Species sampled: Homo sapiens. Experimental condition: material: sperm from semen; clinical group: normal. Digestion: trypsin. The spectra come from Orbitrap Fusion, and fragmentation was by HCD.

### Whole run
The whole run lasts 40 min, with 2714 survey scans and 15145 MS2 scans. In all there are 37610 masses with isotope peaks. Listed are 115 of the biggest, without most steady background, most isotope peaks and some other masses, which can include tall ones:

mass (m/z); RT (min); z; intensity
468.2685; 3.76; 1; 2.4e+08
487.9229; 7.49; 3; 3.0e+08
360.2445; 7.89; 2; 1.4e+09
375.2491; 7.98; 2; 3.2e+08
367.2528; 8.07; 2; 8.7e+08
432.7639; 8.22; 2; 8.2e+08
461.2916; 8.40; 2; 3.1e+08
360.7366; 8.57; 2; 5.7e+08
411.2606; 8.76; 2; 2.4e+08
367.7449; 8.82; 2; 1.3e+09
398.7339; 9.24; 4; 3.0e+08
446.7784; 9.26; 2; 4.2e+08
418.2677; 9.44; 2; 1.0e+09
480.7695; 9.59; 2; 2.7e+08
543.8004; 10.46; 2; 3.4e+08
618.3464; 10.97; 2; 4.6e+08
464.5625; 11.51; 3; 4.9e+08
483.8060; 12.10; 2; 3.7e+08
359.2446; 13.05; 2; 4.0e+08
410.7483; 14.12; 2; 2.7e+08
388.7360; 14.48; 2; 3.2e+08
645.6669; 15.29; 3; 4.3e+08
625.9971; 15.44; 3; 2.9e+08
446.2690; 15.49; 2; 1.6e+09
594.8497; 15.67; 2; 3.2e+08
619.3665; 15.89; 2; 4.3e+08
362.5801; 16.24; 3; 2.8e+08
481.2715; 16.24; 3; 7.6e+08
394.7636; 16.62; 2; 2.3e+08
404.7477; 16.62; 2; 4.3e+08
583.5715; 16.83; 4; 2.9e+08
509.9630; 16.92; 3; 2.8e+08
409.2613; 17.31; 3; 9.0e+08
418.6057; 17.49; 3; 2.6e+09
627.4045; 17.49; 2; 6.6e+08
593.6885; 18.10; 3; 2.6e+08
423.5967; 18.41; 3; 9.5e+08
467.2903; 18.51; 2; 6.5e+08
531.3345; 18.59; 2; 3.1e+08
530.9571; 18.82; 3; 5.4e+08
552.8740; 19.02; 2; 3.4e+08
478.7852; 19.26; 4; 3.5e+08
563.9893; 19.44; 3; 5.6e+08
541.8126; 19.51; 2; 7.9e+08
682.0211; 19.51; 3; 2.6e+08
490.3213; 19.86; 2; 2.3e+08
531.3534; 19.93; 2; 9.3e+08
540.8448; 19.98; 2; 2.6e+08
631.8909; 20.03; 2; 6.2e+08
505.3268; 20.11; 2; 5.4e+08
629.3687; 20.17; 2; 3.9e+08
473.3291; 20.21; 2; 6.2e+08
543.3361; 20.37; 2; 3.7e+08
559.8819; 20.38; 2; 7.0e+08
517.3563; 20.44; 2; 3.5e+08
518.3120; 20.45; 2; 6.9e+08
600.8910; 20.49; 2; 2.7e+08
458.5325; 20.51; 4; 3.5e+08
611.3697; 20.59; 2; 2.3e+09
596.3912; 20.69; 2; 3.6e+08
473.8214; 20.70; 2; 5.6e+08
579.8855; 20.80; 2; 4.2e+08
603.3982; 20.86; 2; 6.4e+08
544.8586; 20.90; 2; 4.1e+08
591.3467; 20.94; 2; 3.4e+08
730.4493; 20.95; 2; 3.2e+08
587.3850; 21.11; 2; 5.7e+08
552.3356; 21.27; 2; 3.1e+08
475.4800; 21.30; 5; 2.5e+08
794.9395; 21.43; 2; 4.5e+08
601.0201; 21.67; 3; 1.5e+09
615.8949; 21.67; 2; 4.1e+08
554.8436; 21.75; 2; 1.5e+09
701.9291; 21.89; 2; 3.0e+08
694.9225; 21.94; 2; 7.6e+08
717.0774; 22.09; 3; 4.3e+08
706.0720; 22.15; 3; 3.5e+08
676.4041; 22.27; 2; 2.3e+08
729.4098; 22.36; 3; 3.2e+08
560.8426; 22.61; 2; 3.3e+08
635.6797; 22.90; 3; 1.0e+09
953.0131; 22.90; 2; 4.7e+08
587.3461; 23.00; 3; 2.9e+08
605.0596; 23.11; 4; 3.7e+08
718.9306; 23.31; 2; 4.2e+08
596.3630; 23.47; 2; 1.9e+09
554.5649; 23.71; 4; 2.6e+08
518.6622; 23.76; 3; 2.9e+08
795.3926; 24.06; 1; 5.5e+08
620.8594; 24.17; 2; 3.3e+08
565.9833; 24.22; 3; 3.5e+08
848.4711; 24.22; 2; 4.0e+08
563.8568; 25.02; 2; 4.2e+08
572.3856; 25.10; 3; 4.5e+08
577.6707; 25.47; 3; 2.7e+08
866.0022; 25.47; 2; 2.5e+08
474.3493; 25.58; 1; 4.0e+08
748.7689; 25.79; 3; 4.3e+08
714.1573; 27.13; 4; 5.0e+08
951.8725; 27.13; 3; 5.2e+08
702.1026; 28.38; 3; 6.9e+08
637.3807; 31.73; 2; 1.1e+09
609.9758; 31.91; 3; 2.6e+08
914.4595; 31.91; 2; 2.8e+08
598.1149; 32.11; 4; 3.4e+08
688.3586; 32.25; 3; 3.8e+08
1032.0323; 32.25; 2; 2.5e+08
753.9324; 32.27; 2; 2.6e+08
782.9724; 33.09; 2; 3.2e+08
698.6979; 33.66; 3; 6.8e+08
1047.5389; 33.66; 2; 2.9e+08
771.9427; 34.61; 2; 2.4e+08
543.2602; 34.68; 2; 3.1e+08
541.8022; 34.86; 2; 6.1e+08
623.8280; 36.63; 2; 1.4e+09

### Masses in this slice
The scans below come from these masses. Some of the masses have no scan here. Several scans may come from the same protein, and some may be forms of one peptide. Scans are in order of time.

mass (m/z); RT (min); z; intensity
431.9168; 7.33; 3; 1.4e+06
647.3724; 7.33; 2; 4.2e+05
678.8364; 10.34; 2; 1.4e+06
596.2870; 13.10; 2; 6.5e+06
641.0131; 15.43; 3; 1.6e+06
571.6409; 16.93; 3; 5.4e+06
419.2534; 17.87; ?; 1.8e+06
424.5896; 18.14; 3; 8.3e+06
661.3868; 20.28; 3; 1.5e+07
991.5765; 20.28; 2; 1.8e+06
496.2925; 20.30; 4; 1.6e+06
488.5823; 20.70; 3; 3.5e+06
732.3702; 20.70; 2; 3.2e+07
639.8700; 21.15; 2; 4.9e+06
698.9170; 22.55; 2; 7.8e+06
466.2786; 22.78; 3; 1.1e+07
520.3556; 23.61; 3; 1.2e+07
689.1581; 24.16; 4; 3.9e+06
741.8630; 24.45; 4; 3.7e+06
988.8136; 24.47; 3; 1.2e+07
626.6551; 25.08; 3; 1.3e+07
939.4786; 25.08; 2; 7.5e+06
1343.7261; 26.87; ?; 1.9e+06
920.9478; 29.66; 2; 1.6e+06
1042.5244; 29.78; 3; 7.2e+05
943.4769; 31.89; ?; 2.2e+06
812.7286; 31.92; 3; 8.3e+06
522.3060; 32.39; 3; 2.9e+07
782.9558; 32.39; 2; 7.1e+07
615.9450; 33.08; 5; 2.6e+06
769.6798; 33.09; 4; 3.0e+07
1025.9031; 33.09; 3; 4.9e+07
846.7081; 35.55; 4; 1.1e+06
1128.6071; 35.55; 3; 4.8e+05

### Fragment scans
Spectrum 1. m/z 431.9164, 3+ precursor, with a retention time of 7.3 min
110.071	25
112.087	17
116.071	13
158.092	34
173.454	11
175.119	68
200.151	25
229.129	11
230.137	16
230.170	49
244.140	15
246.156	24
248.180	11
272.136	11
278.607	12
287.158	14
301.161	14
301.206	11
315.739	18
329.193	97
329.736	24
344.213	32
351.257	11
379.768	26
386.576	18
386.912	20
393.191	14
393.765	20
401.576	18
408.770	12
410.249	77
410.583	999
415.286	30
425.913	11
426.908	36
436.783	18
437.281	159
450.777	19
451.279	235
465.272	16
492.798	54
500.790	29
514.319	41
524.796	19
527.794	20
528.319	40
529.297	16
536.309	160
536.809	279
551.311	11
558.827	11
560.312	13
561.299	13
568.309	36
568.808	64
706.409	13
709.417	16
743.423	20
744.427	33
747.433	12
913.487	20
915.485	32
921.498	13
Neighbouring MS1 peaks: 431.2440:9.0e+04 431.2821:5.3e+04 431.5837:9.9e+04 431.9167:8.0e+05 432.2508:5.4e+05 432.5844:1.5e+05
Match: [TMT6plex]-AK[TMT6plex]QDM[Oxidation]AR
Confidence in the match: 99%
Next best: none
Fragment assignments: 175.119 y1 | 246.156 y2 | 393.191 y3 | 301.206 b1 | 329.736 b2++ | 393.765 b3++ | 451.279 b4++ | 524.796 b5++ | 560.312 b6++ | 158.092 y1-NH3 | 229.129 y2-NH3 | 329.193 y3-CH4SO | 551.311 b6-H2O++ | 410.583 precursor-CH4SO+++ | 425.913 precursor-H2O+++ | 112.087 immonium R-NH3 | 230.170 intact tag

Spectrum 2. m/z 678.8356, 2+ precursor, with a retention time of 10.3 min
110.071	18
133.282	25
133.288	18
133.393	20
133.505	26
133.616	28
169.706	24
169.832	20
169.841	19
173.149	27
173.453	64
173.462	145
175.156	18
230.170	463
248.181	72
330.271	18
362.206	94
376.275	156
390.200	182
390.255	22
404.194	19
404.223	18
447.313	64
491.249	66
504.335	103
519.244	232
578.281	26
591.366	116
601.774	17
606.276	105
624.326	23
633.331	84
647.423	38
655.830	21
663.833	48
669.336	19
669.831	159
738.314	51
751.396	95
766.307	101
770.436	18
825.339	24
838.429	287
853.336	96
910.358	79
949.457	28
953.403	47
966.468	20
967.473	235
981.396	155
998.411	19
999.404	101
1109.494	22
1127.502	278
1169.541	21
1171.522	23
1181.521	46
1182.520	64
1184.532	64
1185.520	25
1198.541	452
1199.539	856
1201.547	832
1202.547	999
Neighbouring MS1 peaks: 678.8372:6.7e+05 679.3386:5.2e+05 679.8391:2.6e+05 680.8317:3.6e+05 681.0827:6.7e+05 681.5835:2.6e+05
Match: [TMT6plex]-C[Carbamidomethyl]ESC[Carbamidomethyl]SGAK[TMT6plex]
Confidence in the match: 99%
Next best: none
Fragment assignments: 376.275 y1 | 447.313 y2 | 504.335 y3 | 591.366 y4 | 751.396 y5 | 838.429 y6 | 967.473 y7 | 390.200 b1 | 519.244 b2 | 606.276 b3 | 766.307 b4 | 853.336 b5 | 910.358 b6 | 981.396 b7 | 949.457 y7-H2O | 362.206 a1 | 491.249 a2 | 578.281 a3 | 738.314 a4 | 825.339 a5 | 953.403 a7 | 669.831 precursor-H2O++ | 230.170 intact tag

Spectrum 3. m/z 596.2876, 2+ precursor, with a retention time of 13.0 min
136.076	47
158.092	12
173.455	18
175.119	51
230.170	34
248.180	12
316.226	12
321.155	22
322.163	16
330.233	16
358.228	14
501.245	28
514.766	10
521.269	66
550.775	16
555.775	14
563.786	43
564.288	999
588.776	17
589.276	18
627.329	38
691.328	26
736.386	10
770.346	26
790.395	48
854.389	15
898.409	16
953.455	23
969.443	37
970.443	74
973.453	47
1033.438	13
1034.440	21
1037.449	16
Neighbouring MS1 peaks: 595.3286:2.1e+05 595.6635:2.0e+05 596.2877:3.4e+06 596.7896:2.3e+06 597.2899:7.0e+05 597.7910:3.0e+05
Match: [TMT6plex]-QGM[Oxidation]EYYR
Confidence in the match: 90%
Next best: none
Fragment assignments: 175.119 y1 | 501.245 y3 | 358.228 b1 | 691.328 b4 | 854.389 b5 | 158.092 y1-NH3 | 321.155 y2-NH3 | 770.346 y6-CH4SO | 627.329 b4-CH4SO | 790.395 b5-CH4SO | 953.455 b6-CH4SO | 330.233 a1 | 564.288 precursor-CH4SO++ | 136.076 immonium Y | 230.170 intact tag

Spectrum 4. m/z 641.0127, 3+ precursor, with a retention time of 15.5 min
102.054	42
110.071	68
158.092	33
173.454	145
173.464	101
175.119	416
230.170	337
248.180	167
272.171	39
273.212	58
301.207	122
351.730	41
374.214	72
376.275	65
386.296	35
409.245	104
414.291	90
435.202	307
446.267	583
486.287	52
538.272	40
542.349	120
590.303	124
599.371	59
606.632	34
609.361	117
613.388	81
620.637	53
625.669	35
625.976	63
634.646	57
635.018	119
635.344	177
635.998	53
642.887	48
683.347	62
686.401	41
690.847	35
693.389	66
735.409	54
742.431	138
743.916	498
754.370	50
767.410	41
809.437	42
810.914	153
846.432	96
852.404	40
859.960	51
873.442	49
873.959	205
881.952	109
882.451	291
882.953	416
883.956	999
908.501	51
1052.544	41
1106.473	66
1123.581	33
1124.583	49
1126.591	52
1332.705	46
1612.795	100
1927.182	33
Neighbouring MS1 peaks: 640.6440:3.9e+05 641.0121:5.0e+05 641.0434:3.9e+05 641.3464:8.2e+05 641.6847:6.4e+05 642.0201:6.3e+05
Match: [TMT6plex]-ALQAEQGK[TMT6plex]SDMER
Confidence in the match: 99%
Next best: none
Fragment assignments: 175.119 y1 | 435.202 y3 | 590.303 y8++ | 754.370 y11++ | 810.914 y12++ | 301.207 b1 | 414.291 b2 | 542.349 b3 | 613.388 b4 | 742.431 b5 | 642.887 b8++ | 686.401 b9++ | 743.916 b10++ | 809.437 b11++ | 873.959 b12++ | 158.092 y1-NH3 | 735.409 b10-NH3++ | 273.212 a1 | 386.296 a2 | 102.054 immonium E | 230.170 intact tag

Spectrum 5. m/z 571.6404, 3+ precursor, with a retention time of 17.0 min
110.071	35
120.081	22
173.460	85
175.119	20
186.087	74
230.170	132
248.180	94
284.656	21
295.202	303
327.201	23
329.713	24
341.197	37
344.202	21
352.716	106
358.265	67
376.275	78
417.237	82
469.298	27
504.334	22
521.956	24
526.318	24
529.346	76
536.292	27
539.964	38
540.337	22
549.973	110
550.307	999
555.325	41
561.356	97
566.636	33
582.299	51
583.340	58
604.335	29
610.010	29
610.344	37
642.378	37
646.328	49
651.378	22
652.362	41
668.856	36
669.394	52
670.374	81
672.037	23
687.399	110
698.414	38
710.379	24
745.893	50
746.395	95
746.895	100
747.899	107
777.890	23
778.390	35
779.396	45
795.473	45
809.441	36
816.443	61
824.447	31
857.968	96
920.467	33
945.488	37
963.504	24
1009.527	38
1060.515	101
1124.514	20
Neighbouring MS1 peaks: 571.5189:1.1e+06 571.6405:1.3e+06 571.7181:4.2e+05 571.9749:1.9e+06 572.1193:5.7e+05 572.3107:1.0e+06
Match: [TMT6plex]-M[Oxidation]VQFEEN[Deamidated]GRK[TMT6plex]
Confidence in the match: 98%
Next best: none
Fragment assignments: 376.275 y1 | 295.202 y3++ | 352.716 y4++ | 417.237 y5++ | 668.856 y9++ | 604.335 b3 | 1124.514 b7 | 358.265 y1-H2O | 687.399 y4-NH3 | 344.202 y4-NH3++ | 816.443 y5-NH3 | 945.488 y6-NH3 | 540.337 b3-CH4SO | 1060.515 b7-CH4SO | 550.307 precursor-CH4SO+++ | 120.081 immonium F | 230.170 intact tag

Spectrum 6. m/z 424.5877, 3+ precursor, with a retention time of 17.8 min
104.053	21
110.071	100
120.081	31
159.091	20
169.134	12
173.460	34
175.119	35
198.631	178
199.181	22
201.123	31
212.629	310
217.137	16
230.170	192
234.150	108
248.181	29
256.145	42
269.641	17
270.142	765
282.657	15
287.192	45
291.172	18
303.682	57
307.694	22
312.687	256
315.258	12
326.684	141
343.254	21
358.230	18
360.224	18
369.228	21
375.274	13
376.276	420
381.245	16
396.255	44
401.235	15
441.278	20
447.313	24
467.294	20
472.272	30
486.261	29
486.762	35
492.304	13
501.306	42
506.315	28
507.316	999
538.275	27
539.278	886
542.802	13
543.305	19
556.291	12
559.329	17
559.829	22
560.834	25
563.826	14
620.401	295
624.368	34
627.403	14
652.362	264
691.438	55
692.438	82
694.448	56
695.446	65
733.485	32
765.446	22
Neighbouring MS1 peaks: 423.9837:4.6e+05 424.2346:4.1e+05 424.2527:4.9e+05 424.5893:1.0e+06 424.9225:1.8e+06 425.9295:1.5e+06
Match: [TMT6plex]-GHDLIMK[TMT6plex]
Confidence in the match: 90%
Next best: none
Fragment assignments: 376.276 y1 | 507.316 y2 | 620.401 y3 | 733.485 y4 | 287.192 b1 | 212.629 b2++ | 539.278 b3 | 270.142 b3++ | 652.362 b4 | 326.684 b4++ | 765.446 b5 | 396.255 a2 | 624.368 a4 | 104.053 immonium M | 110.071 immonium H | 230.170 intact tag

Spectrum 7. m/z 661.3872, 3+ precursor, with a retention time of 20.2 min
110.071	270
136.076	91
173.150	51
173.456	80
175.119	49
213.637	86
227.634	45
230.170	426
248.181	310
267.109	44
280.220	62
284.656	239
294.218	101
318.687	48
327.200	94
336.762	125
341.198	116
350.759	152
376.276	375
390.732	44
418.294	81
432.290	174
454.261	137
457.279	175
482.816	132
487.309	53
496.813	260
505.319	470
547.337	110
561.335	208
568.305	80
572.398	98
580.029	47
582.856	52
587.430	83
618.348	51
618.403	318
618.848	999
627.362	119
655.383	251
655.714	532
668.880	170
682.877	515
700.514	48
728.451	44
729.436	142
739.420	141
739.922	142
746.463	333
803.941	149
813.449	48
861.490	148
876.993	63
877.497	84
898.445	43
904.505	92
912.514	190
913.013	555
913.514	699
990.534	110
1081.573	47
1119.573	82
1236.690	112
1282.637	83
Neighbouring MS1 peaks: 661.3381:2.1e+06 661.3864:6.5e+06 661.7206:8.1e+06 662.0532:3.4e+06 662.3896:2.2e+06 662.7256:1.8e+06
Match: [TMT6plex]-K[TMT6plex]IYEEDQLEK[TMT6plex]
Confidence in the match: 99%
Next best: none
Fragment assignments: 376.276 y1 | 505.319 y2 | 618.403 y3 | 746.463 y4 | 861.490 y5 | 990.534 y6 | 1119.573 y7 | 1282.637 y8 | 587.430 b1 | 294.218 b1++ | 700.514 b2 | 350.759 b2++ | 432.290 b3++ | 496.813 b4++ | 561.335 b5++ | 1236.690 b6 | 618.848 b6++ | 682.877 b7++ | 739.420 b8++ | 803.941 b9++ | 487.309 y2-H2O | 728.451 y4-H2O | 729.436 y4-NH3 | 655.383 precursor-H2O+++ | 655.714 precursor-NH3+++ | 136.076 immonium Y | 230.170 intact tag | 739.922 b8++ M+1

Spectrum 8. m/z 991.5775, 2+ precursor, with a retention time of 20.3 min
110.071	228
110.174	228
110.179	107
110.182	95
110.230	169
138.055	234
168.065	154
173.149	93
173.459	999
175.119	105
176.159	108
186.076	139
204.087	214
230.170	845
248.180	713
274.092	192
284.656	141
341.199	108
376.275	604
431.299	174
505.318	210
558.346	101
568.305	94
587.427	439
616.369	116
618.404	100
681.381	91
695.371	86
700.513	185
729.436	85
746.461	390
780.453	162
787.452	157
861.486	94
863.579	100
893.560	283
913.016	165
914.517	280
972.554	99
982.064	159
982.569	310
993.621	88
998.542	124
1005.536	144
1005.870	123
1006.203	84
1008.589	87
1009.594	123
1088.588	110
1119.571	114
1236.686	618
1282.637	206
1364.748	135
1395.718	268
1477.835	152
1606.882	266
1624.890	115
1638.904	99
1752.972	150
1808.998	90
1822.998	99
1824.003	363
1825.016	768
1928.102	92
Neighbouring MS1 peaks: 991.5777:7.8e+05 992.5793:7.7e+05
The same neutral mass as scan 7, at another charge and at about the same time. Recurring here: that scan's b6, y1, y2, y3, y4, y5, y7 and y8.
Match: [TMT6plex]-K[TMT6plex]IYEEDQLEK[TMT6plex]
Confidence in the match: 99%
Next best: none
Fragment assignments: 376.275 y1 | 505.318 y2 | 618.404 y3 | 746.461 y4 | 861.486 y5 | 1119.571 y7 | 1282.637 y8 | 1395.718 y9 | 587.427 b1 | 700.513 b2 | 863.579 b3 | 1236.686 b6 | 1364.748 b7 | 1477.835 b8 | 1606.882 b9 | 729.436 y4-NH3 | 982.569 precursor-H2O++ | 230.170 intact tag

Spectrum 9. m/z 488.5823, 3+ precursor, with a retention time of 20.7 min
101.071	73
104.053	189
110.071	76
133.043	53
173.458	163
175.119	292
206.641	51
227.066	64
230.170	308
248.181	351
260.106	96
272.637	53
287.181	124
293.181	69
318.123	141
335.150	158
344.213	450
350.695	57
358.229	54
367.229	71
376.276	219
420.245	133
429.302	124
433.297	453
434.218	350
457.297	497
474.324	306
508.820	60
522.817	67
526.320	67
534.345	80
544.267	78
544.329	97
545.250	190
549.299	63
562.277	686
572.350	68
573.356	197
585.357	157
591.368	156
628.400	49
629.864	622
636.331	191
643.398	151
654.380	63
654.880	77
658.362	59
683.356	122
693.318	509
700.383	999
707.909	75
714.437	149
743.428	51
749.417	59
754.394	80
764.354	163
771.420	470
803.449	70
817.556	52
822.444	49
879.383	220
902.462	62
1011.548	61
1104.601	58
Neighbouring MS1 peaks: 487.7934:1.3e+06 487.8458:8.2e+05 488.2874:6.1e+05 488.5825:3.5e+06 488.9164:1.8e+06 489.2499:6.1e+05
Match: [TMT6plex]-NLQDAMQVC[Carbamidomethyl]R
Confidence in the match: 99%
Next best: none
Fragment assignments: 175.119 y1 | 335.150 y2 | 434.218 y3 | 562.277 y4 | 693.318 y5 | 764.354 y6 | 879.383 y7 | 344.213 b1 | 457.297 b2 | 585.357 b3 | 700.383 b4 | 771.420 b5 | 902.462 b6 | 318.123 y2-NH3 | 544.267 y4-H2O | 545.250 y4-NH3 | 683.356 b4-NH3 | 754.394 b5-NH3 | 429.302 a2 | 743.428 a5 | 260.106 internal-MQ | 101.071 immonium Q | 104.053 immonium M | 133.043 immonium C(cam) | 230.170 intact tag

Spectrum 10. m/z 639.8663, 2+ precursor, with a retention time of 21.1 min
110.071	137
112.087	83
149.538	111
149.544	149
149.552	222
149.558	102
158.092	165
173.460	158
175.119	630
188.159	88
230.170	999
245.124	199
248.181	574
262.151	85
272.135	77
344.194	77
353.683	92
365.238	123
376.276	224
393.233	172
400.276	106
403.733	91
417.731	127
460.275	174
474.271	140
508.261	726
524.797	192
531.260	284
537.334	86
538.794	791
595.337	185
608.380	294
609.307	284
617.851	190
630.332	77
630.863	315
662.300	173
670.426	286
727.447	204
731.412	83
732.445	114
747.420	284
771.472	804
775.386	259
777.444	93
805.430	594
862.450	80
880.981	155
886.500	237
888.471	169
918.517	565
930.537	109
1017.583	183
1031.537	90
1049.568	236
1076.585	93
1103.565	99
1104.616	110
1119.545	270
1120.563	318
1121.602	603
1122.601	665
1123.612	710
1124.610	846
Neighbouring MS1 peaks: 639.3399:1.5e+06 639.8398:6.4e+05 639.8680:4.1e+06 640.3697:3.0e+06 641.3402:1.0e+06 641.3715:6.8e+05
Match: [TMT6plex]-YDTPVLVSR
Confidence in the match: 99%
Next best: none
Fragment assignments: 175.119 y1 | 262.151 y2 | 670.426 y6 | 771.472 y7 | 886.500 y8 | 393.233 b1 | 508.261 b2 | 609.307 b3 | 805.430 b5 | 918.517 b6 | 1017.583 b7 | 1104.616 b8 | 158.092 y1-NH3 | 245.124 y2-NH3 | 344.194 y3-NH3 | 365.238 a1 | 630.863 precursor-H2O++ | 112.087 immonium R-NH3 | 230.170 intact tag
Likely interfering peptide: [TMT6plex]-GEDMLITGGR (2+, m/z 639.34): 531.260 b3 | 662.300 b4 | 747.420 y7 | 775.386 b5 | 862.450 y8 | 888.471 b6 | 1103.565 b9

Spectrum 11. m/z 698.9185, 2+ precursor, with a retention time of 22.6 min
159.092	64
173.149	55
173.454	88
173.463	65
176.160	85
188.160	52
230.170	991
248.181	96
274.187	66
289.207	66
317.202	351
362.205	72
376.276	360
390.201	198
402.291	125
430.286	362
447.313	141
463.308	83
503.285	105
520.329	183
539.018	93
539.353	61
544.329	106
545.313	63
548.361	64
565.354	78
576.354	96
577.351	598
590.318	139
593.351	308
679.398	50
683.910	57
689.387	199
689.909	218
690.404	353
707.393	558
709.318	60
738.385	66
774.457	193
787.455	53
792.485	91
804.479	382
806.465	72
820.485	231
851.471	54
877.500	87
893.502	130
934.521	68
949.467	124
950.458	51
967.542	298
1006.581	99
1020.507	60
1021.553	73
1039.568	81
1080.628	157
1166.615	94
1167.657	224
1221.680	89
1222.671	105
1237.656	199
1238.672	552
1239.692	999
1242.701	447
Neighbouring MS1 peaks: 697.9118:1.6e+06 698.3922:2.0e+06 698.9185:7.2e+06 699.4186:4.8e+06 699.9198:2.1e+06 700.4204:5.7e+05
Match: [TMT6plex]-SLYNLGGSK[TMT6plex]
Confidence in the match: 90%
Next best: none
Fragment assignments: 376.276 y1 | 463.308 y2 | 520.329 y3 | 577.351 y4 | 804.479 y6 | 967.542 y7 | 1080.628 y8 | 317.202 b1 | 430.286 b2 | 593.351 b3 | 707.393 b4 | 820.485 b5 | 877.500 b6 | 934.521 b7 | 1021.553 b8 | 787.455 y6-NH3 | 689.387 b4-H2O | 289.207 a1 | 402.291 a2 | 565.354 a3 | 679.398 a4 | 792.485 a5 | 689.909 precursor-H2O++ | 690.404 precursor-NH3++ | 230.170 intact tag
Likely interfering peptide: [TMT6plex]-DTVIC[Carbamidomethyl]AMK[TMT6plex] (2+, m/z 698.39): 545.313 b3 | 738.385 y4 | 851.471 y5 | 1020.507 b7

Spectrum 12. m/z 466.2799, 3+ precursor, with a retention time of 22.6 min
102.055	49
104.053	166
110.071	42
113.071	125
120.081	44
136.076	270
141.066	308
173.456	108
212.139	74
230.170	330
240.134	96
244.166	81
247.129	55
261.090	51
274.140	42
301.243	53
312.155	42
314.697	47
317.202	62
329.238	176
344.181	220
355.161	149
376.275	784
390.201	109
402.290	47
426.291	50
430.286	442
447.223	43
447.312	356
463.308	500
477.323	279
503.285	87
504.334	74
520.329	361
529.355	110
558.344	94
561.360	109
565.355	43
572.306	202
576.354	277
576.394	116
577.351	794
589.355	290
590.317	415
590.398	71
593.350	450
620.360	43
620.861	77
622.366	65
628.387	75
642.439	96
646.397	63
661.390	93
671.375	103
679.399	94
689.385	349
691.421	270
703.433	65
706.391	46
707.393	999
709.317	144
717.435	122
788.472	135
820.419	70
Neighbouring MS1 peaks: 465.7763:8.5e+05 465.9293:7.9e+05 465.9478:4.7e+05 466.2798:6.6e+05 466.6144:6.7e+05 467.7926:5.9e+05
Same neutral mass as scan 11, in a different charge state and at about the same time. The peaks in common include that scan's b1, b2, b3, b4, y1, y2, y3 and y4.
Match: [TMT6plex]-SLYNLGGSK[TMT6plex]
Confidence in the match: 99%
Next best: none
Fragment assignments: 376.275 y1 | 463.308 y2 | 520.329 y3 | 577.351 y4 | 317.202 b1 | 430.286 b2 | 593.350 b3 | 707.393 b4 | 689.385 b4-H2O | 402.290 a2 | 565.355 a3 | 679.399 a4 | 136.076 immonium Y | 230.170 intact tag

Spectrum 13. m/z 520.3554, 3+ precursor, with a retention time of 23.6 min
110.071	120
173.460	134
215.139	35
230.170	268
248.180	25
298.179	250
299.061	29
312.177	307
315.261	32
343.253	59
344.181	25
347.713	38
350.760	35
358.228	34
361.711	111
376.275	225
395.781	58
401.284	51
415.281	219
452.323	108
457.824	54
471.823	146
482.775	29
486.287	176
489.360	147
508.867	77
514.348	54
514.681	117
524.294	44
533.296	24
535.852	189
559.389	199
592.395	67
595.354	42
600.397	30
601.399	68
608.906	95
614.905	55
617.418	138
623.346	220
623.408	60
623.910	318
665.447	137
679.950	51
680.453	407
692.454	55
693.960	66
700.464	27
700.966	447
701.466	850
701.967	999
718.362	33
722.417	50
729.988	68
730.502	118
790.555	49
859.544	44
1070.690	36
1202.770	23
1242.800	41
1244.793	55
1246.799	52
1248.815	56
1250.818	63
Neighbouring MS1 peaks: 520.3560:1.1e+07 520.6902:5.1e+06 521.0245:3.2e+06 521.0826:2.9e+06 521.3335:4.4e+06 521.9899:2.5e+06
Match: [TMT6plex]-LK[TMT6plex]ELQLK[TMT6plex]
Confidence in the match: 80%
Next best: [TMT6plex]-IK[TMT6plex]EIQLK[TMT6plex] (confidence 20%)
Mass alone cannot separate the I and L versions.
Fragment assignments under the best match: 376.275 y1 | 489.360 y2 | 617.418 y3 | 730.502 y4 | 859.544 y5 | 608.906 y6++ | 343.253 b1 | 350.760 b2++ | 415.281 b3++ | 471.823 b4++ | 1070.690 b5 | 535.852 b5++ | 592.395 b6++ | 600.397 y3-NH3 | 315.261 a1 | 514.348 precursor-H2O+++ | 514.681 precursor-NH3+++ | 230.170 intact tag

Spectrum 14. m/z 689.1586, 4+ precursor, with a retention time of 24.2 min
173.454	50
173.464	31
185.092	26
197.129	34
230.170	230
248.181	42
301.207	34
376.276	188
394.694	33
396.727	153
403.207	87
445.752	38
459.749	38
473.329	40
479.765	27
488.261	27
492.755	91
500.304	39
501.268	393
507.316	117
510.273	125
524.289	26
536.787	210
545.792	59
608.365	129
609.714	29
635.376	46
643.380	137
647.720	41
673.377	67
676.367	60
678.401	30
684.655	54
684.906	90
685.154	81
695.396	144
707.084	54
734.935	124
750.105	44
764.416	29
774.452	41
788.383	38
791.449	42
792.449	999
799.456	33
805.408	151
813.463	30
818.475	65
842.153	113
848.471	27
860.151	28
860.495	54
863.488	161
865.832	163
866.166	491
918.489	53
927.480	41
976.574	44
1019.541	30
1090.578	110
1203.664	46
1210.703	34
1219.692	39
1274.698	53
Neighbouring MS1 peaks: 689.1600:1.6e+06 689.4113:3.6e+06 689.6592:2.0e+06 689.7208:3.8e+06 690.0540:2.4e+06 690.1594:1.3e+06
Match: [TMT6plex]-AAQIAEK[TMT6plex]DAIK[TMT6plex]YEQMK[TMT6plex]
Confidence in the match: 99%
Next best: none
Fragment assignments: 376.276 y1 | 507.316 y2 | 635.376 y3 | 764.416 y4 | 927.480 y5 | 734.935 y8++ | 792.449 y9++ | 647.720 y10+++ | 818.475 y15+++ | 301.207 b1 | 500.304 b3 | 813.463 b6 | 643.380 b8++ | 609.714 b11+++ | 707.084 b13+++ | 684.655 precursor-H2O++++ | 684.906 precursor-NH3++++ | 230.170 intact tag | 685.154 precursor-NH3++++ M+1

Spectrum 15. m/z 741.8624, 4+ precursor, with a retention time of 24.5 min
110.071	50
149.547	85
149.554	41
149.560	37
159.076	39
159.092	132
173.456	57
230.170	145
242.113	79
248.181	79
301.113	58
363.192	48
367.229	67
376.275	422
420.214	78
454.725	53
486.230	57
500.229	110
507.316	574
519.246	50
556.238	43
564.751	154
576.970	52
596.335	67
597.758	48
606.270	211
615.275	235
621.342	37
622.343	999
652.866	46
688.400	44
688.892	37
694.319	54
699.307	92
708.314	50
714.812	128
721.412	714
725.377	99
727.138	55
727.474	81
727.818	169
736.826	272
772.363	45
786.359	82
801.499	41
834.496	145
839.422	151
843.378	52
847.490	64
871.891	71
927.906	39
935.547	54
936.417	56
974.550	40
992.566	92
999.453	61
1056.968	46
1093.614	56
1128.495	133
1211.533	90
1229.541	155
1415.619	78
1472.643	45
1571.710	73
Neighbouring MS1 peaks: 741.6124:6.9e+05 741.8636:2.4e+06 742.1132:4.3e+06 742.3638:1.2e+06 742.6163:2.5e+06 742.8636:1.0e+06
Match: [TMT6plex]-HTQENC[Carbamidomethyl]ETWGVNGETGTLVDMK[TMT6plex]
Confidence in the match: 99%
Next best: none
Fragment assignments: 376.275 y1 | 507.316 y2 | 622.343 y3 | 721.412 y4 | 834.496 y5 | 935.547 y6 | 992.566 y7 | 1093.614 y8 | 367.229 b1 | 596.335 b3 | 725.377 b4 | 363.192 b4++ | 839.422 b5 | 420.214 b5++ | 999.453 b6 | 500.229 b6++ | 1128.495 b7 | 564.751 b7++ | 1229.541 b8 | 615.275 b8++ | 1415.619 b9 | 708.314 b9++ | 1472.643 b10 | 736.826 b10++ | 1571.710 b11 | 786.359 b11++ | 843.378 b12++ | 871.891 b13++ | 936.417 b14++ | 974.550 y7-H2O | 556.238 b7-NH3++ | 1211.533 b8-H2O | 606.270 b8-H2O++ | 699.307 b9-H2O++ | 727.818 b10-H2O++ | 927.906 b14-NH3++ | 1056.968 b17-H2O++ | 159.076 internal-TG | 301.113 internal-NGE | 110.071 immonium H | 159.092 immonium W | 230.170 intact tag

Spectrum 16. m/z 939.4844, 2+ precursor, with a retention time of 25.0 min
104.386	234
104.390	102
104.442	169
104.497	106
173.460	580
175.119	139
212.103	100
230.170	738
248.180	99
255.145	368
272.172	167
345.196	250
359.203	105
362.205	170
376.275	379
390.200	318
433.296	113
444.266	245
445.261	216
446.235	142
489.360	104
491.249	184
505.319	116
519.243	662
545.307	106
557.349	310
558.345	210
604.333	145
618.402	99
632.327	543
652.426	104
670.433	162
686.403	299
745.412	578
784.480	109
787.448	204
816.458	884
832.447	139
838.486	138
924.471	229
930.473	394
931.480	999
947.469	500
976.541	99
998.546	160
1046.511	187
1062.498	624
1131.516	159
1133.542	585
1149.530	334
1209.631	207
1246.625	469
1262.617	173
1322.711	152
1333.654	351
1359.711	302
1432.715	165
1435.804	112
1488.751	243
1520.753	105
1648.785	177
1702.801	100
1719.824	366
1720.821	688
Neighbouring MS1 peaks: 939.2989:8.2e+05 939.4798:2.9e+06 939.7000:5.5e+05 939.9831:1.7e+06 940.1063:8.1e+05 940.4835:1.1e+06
Match: [TMT6plex]-C[Carbamidomethyl]ELLSDDSLAVSSPR
Confidence in the match: 90%
Next best: none
Fragment assignments: 175.119 y1 | 272.172 y2 | 359.203 y3 | 446.235 y4 | 545.307 y5 | 816.458 y8 | 931.480 y9 | 1046.511 y10 | 1133.542 y11 | 1246.625 y12 | 1359.711 y13 | 1488.751 y14 | 390.200 b1 | 519.243 b2 | 632.327 b3 | 745.412 b4 | 832.447 b5 | 947.469 b6 | 1062.498 b7 | 1149.530 b8 | 1262.617 b9 | 1333.654 b10 | 1432.715 b11 | 255.145 y2-NH3 | 1131.516 b8-H2O | 362.205 a1 | 491.249 a2 | 604.333 a3 | 930.473 precursor-H2O++ | 230.170 intact tag

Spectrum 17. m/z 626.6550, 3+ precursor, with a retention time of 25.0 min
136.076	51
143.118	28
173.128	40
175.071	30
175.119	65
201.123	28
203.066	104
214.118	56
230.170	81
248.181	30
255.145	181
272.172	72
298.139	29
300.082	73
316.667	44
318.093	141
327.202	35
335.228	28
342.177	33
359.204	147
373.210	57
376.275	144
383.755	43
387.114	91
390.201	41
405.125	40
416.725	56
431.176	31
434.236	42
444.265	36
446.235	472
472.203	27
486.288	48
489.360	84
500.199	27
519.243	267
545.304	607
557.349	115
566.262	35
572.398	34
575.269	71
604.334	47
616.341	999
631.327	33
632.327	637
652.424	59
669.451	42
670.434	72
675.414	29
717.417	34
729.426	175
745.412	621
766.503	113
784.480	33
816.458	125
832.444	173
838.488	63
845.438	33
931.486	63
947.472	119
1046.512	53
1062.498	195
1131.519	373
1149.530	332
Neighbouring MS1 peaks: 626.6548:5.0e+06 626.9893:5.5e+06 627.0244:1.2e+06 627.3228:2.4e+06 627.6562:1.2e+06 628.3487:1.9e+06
The same neutral mass as scan 16, in a different charge state and at about the same time. Recurring here: scan 16's y1, y2, y3, y4, y5, y8, y9 and y10.
Match: [TMT6plex]-C[Carbamidomethyl]ELLSDDSLAVSSPR
Confidence in the match: 99%
Next best: none
Fragment assignments: 175.119 y1 | 272.172 y2 | 359.204 y3 | 446.235 y4 | 545.304 y5 | 616.341 y6 | 729.426 y7 | 816.458 y8 | 931.486 y9 | 1046.512 y10 | 390.201 b1 | 519.243 b2 | 632.327 b3 | 745.412 b4 | 832.444 b5 | 947.472 b6 | 1062.498 b7 | 1149.530 b8 | 255.145 y2-NH3 | 342.177 y3-NH3 | 1131.519 b8-H2O | 604.334 a3 | 717.417 a4 | 173.128 internal-LS-CO | 175.071 internal-SS | 201.123 internal-LS | 203.066 internal-SD | 300.082 internal-SDD-H2O | 318.093 internal-SDD | 405.125 internal-SDDS | 431.176 internal-LSDD | 230.170 intact tag

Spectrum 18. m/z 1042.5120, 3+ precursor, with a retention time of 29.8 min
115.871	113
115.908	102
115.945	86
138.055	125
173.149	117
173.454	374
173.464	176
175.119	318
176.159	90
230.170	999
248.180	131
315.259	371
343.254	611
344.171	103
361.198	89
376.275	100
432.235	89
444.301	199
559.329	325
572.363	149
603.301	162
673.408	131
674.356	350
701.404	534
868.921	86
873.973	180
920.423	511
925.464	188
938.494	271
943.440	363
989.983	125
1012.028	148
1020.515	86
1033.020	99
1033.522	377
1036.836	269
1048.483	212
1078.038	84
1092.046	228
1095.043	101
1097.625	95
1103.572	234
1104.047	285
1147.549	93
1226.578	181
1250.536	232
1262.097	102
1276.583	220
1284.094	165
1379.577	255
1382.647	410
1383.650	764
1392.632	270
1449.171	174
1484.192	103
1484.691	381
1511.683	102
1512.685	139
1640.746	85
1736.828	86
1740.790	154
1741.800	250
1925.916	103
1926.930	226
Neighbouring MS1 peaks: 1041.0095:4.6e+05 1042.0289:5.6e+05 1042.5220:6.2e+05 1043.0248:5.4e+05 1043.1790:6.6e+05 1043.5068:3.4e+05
Match: [TMT6plex]-ITDDMDQVELK[TMT6plex]EFC[Carbamidomethyl]PNEQNWR
Confidence in the match: 99%
Next best: none
Fragment assignments: 175.119 y1 | 361.198 y2 | 603.301 y4 | 943.440 y7 | 1250.536 y9 | 1379.577 y10 | 1736.828 y11 | 868.921 y11++ | 925.464 y12++ | 989.983 y13++ | 1226.578 y17++ | 1284.094 y18++ | 343.254 b1 | 444.301 b2 | 559.329 b3 | 674.356 b4 | 920.423 b6 | 1048.483 b7 | 1147.549 b8 | 1276.583 b9 | 873.973 b11++ | 938.494 b12++ | 1012.028 b13++ | 1092.046 b14++ | 344.171 y2-NH3 | 1095.043 y15-NH3++ | 315.259 a1 | 1036.836 precursor-NH3+++ | 230.170 intact tag

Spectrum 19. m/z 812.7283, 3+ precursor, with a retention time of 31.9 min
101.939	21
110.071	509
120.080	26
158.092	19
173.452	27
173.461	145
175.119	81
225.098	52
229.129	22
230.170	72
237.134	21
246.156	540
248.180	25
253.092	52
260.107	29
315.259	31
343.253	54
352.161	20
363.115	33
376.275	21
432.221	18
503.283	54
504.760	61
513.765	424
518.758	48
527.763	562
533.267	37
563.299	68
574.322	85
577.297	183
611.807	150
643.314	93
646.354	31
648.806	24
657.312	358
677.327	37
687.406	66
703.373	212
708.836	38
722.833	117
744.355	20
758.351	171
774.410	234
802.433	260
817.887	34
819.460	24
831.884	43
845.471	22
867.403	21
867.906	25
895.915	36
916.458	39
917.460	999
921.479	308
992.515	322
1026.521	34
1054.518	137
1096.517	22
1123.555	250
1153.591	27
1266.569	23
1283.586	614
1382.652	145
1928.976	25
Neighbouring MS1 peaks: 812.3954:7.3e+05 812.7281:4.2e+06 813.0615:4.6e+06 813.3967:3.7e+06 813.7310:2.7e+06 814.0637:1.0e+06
Match: [TMT6plex]-IC[Carbamidomethyl]ALDDHVC[Carbamidomethyl]MAFAGLTADAR
Confidence in the match: 99%
Next best: none
Fragment assignments: 175.119 y1 | 246.156 y2 | 432.221 y4 | 533.267 y5 | 646.354 y6 | 703.373 y7 | 774.410 y8 | 921.479 y9 | 992.515 y10 | 1123.555 y11 | 1283.586 y12 | 1382.652 y13 | 343.253 b1 | 503.283 b2 | 574.322 b3 | 687.406 b4 | 802.433 b5 | 917.460 b6 | 1054.518 b7 | 527.763 b7++ | 1153.591 b8 | 577.297 b8++ | 657.312 b9++ | 722.833 b10++ | 758.351 b11++ | 831.884 b12++ | 867.403 b13++ | 895.915 b14++ | 158.092 y1-NH3 | 229.129 y2-NH3 | 1266.569 y12-NH3 | 518.758 b7-H2O++ | 315.259 a1 | 1026.521 a7 | 225.098 internal-DH-CO | 237.134 internal-HV | 253.092 internal-DH | 260.107 internal-VC[Carbamidomethyl] | 352.161 internal-DHV | 363.115 internal-C[Carbamidomethyl]MA | 110.071 immonium H | 120.080 immonium F | 230.170 intact tag | 867.906 b13++ M+1

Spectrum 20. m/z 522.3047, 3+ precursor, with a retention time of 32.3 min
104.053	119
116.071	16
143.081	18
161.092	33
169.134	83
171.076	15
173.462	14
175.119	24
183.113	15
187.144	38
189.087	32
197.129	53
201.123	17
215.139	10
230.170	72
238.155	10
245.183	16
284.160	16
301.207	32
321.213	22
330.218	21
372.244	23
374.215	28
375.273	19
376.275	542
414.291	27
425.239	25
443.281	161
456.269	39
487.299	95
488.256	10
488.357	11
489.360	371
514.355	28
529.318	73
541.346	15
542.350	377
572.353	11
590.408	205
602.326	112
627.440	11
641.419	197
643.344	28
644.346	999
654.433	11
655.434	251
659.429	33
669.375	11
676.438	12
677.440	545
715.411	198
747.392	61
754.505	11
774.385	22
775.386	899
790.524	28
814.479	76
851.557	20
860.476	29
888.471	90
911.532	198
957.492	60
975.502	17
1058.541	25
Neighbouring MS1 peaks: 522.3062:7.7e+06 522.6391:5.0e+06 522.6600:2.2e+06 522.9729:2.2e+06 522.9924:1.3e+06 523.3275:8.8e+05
Match: [TMT6plex]-ALDDMISTLK[TMT6plex]
Confidence in the match: 99%
Next best: none
Fragment assignments: 376.275 y1 | 489.360 y2 | 245.183 y2++ | 590.408 y3 | 677.440 y4 | 790.524 y5 | 301.207 b1 | 414.291 b2 | 529.318 b3 | 644.346 b4 | 775.386 b5 | 888.471 b6 | 975.502 b7 | 659.429 y4-H2O | 330.218 y4-H2O++ | 957.492 b7-H2O | 1058.541 b8-H2O | 747.392 a5 | 860.476 a6 | 161.092 internal-ST-CO | 171.076 internal-ST-H2O | 183.113 internal-IS-H2O | 187.144 internal-TL-CO | 189.087 internal-ST | 197.129 internal-TL-H2O | 201.123 internal-IS | 215.139 internal-TL | 104.053 immonium M | 230.170 intact tag
Likely interfering peptide: [TMT6plex]-AAAVLPVLDLAQR (3+, m/z 522.66): 175.119 y1 | 372.244 b2 | 374.215 y3 | 443.281 b3 | 487.299 y4 | 542.350 b4 | 602.326 y5 | 655.434 b5 | 715.411 y6 | 814.479 y7 | 851.557 b7 | 911.532 y8

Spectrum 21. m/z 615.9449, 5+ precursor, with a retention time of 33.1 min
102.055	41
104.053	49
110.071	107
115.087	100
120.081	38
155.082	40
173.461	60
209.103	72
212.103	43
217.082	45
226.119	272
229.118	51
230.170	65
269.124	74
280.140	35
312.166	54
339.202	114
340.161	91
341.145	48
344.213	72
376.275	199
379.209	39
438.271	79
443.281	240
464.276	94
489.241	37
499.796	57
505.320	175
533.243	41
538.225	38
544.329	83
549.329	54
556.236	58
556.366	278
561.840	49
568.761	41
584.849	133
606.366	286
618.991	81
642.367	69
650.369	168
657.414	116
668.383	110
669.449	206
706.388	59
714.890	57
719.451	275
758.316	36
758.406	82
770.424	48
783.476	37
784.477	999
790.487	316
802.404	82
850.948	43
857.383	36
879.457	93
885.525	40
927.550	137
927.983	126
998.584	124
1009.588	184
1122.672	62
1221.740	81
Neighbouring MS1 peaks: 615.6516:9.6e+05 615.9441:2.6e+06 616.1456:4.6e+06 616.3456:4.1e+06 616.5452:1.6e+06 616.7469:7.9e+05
Match: [TMT6plex]-NVLLDPQLVPGGGASEMAVAHALTEK[TMT6plex]
Confidence in the match: 99%
Next best: none
Fragment assignments: 376.275 y1 | 505.320 y2 | 606.366 y3 | 719.451 y4 | 790.487 y5 | 927.550 y6 | 464.276 y6++ | 998.584 y7 | 499.796 y7++ | 549.329 y8++ | 584.849 y9++ | 650.369 y10++ | 714.890 y11++ | 758.406 y12++ | 850.948 y15++ | 879.457 y16++ | 927.983 y17++ | 618.991 y17+++ | 344.213 b1 | 443.281 b2 | 556.366 b3 | 669.449 b4 | 784.477 b5 | 1009.588 b7 | 1122.672 b8 | 1221.740 b9 | 155.082 internal-PG | 209.103 internal-AH | 212.103 internal-PGG | 217.082 internal-SE | 226.119 internal-PQ | 229.118 internal-LD | 269.124 internal-PGGG | 280.140 internal-AHA | 339.202 internal-PQL | 340.161 internal-PGGGA | 341.145 internal-DPQ | 379.209 internal-AVAH | 438.271 internal-PQLV | 102.055 immonium E | 104.053 immonium M | 110.071 immonium H | 230.170 intact tag

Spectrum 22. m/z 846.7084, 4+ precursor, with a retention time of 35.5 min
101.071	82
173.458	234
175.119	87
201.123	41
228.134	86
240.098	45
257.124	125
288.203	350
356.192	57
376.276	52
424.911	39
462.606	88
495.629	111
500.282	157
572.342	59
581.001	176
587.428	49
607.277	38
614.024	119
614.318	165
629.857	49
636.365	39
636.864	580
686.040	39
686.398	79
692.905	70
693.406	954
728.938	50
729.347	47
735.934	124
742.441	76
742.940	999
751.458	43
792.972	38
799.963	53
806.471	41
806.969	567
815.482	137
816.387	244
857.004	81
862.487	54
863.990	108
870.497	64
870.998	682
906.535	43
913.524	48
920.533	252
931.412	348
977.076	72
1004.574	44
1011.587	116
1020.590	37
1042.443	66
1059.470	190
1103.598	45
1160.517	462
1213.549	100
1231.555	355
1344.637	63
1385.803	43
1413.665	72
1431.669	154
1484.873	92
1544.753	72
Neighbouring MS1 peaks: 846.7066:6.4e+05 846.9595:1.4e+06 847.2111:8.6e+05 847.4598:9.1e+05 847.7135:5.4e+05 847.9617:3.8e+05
Match: [TMT6plex]-K[TMT6plex]PTETQELVQQVLSLATQDSDNPDLR
Confidence in the match: 99%
Next best: none
Fragment assignments: 175.119 y1 | 288.203 y2 | 500.282 y4 | 729.347 y6 | 816.387 y7 | 931.412 y8 | 1059.470 y9 | 1160.517 y10 | 1231.555 y11 | 1344.637 y12 | 1431.669 y13 | 1544.753 y14 | 587.428 b1 | 572.342 b6++ | 636.864 b7++ | 1385.803 b8 | 693.406 b8++ | 1484.873 b9 | 742.940 b9++ | 806.969 b10++ | 870.998 b11++ | 920.533 b12++ | 977.076 b13++ | 1020.590 b14++ | 1042.443 y9-NH3 | 1213.549 y11-H2O | 607.277 y11-H2O++ | 1413.665 y13-H2O | 862.487 b11-NH3++ | 1011.587 b14-H2O++ | 201.123 internal-LS | 228.134 internal-VQ | 257.124 internal-QQ | 356.192 internal-VQQ | 101.071 immonium Q

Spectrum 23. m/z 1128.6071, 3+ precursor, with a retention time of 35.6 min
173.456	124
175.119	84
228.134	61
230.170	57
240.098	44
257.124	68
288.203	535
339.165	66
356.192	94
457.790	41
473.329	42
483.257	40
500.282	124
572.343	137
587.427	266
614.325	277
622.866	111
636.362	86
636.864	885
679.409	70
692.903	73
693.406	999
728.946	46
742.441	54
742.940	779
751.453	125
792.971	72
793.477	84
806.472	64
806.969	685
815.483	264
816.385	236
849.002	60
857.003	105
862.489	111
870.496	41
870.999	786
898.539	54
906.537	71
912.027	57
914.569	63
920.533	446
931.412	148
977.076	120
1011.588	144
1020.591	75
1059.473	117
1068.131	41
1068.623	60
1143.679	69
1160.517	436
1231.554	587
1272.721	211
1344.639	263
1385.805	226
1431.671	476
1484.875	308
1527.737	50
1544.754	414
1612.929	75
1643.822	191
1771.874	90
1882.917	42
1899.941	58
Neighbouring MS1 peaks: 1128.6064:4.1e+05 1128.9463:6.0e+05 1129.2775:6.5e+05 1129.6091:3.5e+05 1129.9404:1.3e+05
The same neutral mass as scan 22, in a different charge state and at about the same time. The peaks in common include that scan's y7, y8, y9, y10, y11, y12, y13 and y14.
Match: [TMT6plex]-K[TMT6plex]PTETQELVQQVLSLATQDSDNPDLR
Confidence in the match: 99%
Next best: none
Fragment assignments: 175.119 y1 | 288.203 y2 | 500.282 y4 | 614.325 y5 | 816.385 y7 | 931.412 y8 | 1059.473 y9 | 1160.517 y10 | 1231.554 y11 | 1344.639 y12 | 1431.671 y13 | 1544.754 y14 | 1643.822 y15 | 1771.874 y16 | 1899.941 y17 | 587.427 b1 | 914.569 b4 | 457.790 b4++ | 1143.679 b6 | 572.343 b6++ | 1272.721 b7 | 636.864 b7++ | 1385.805 b8 | 693.406 b8++ | 1484.875 b9 | 742.940 b9++ | 1612.929 b10 | 806.969 b10++ | 870.999 b11++ | 920.533 b12++ | 977.076 b13++ | 1020.591 b14++ | 483.257 y4-NH3 | 1527.737 y14-NH3 | 1882.917 y17-NH3 | 862.489 b11-NH3++ | 912.027 b12-NH3++ | 1011.588 b14-H2O++ | 1068.131 b15-H2O++ | 1068.623 b15-NH3++ | 228.134 internal-VQ | 257.124 internal-QQ | 356.192 internal-VQQ | 230.170 intact tag

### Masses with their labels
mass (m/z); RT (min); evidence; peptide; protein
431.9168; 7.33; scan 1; [TMT6plex]-AK[TMT6plex]QDM[Oxidation]AR; KRT5 (or a close relative), a contaminant
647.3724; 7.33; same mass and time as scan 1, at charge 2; [TMT6plex]-AK[TMT6plex]QDM[Oxidation]AR; KRT5 (or a close relative), a contaminant
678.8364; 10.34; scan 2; [TMT6plex]-C[Carbamidomethyl]ESC[Carbamidomethyl]SGAK[TMT6plex]; DNAJA4
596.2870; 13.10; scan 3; [TMT6plex]-QGM[Oxidation]EYYR; APEH
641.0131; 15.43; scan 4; [TMT6plex]-ALQAEQGK[TMT6plex]SDMER; DNALI1
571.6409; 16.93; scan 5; [TMT6plex]-M[Oxidation]VQFEEN[Deamidated]GRK[TMT6plex]; CCT3
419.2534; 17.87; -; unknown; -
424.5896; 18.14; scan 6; [TMT6plex]-GHDLIMK[TMT6plex]; DNAJA4
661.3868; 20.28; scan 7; [TMT6plex]-K[TMT6plex]IYEEDQLEK[TMT6plex]; MNS1
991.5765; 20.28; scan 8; [TMT6plex]-K[TMT6plex]IYEEDQLEK[TMT6plex]; MNS1
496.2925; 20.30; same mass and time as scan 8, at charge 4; [TMT6plex]-K[TMT6plex]IYEEDQLEK[TMT6plex]; MNS1
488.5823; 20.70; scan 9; [TMT6plex]-NLQDAMQVC[Carbamidomethyl]R; CCT3
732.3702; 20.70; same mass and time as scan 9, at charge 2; [TMT6plex]-NLQDAMQVC[Carbamidomethyl]R; CCT3
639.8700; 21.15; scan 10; [TMT6plex]-YDTPVLVSR; DNALI1
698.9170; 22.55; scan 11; [TMT6plex]-SLYNLGGSK[TMT6plex]; KRT5 (or a close relative), a contaminant
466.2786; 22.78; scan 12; [TMT6plex]-SLYNLGGSK[TMT6plex]; KRT5 (or a close relative), a contaminant
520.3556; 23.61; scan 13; [TMT6plex]-LK[TMT6plex]ELQLK[TMT6plex] (I or L uncertain); MNS1 (or a close relative)
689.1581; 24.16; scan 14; [TMT6plex]-AAQIAEK[TMT6plex]DAIK[TMT6plex]YEQMK[TMT6plex]; MNS1
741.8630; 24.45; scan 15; [TMT6plex]-HTQENC[Carbamidomethyl]ETWGVNGETGTLVDMK[TMT6plex]; CCT3
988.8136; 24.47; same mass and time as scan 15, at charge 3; [TMT6plex]-HTQENC[Carbamidomethyl]ETWGVNGETGTLVDMK[TMT6plex]; CCT3
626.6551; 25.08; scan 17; [TMT6plex]-C[Carbamidomethyl]ELLSDDSLAVSSPR; APEH
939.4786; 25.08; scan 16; [TMT6plex]-C[Carbamidomethyl]ELLSDDSLAVSSPR; APEH
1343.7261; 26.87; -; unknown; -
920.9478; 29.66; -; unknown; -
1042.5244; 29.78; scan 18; [TMT6plex]-ITDDMDQVELK[TMT6plex]EFC[Carbamidomethyl]PNEQNWR; DNAJA4
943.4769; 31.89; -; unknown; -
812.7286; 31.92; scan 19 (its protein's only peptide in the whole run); [TMT6plex]-IC[Carbamidomethyl]ALDDHVC[Carbamidomethyl]MAFAGLTADAR; PSMA8 (rests on one peptide)
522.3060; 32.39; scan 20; [TMT6plex]-ALDDMISTLK[TMT6plex]; CCT3
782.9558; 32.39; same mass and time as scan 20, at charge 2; [TMT6plex]-ALDDMISTLK[TMT6plex]; CCT3
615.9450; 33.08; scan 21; [TMT6plex]-NVLLDPQLVPGGGASEMAVAHALTEK[TMT6plex]; CCT3
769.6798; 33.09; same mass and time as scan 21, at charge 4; [TMT6plex]-NVLLDPQLVPGGGASEMAVAHALTEK[TMT6plex]; CCT3
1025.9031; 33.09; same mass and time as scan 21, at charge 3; [TMT6plex]-NVLLDPQLVPGGGASEMAVAHALTEK[TMT6plex]; CCT3
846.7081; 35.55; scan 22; [TMT6plex]-K[TMT6plex]PTETQELVQQVLSLATQDSDNPDLR; AP1B1
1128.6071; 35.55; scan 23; [TMT6plex]-K[TMT6plex]PTETQELVQQVLSLATQDSDNPDLR; AP1B1

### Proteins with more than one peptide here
- Scans 1, 11 and 12: 2 peptides of Keratin, type II cytoskeletal 5 (KRT5, P13647), a common contaminant. These scans cover residues 64-72 and 442-448 of its 590 residues. 1 of the peptides could also come from a close relative.
- Scans 2, 6 and 18: 3 peptides of DnaJ homolog subfamily A member 4 (DNAJA4, Q8WW22). These scans cover residues 194-201, 256-262 and 355-375 of its 397 residues.
- Scans 3, 16 and 17: 2 peptides of Acylamino-acid-releasing enzyme (APEH, P13798). These scans cover residues 292-306 and 682-688 of its 732 residues.
- Scans 4 and 10: 2 peptides of Axonemal dynein light intermediate polypeptide 1 (DNALI1, O14645). These scans cover residues 11-19 and 179-191 of its 258 residues.
- Scans 5, 9, 15, 20 and 21: 5 peptides of T-complex protein 1 subunit gamma (CCT3, P49368). These scans cover residues 129-138, 182-191, 390-425 and 470-491 of its 545 residues.
- Scans 7, 8, 13 and 14: 3 peptides of Meiosis-specific nuclear structural protein 1 (MNS1, Q8NEH6). These scans cover residues 82-88, 138-153 and 222-231 of its 495 residues. 1 of the peptides could also come from a close relative.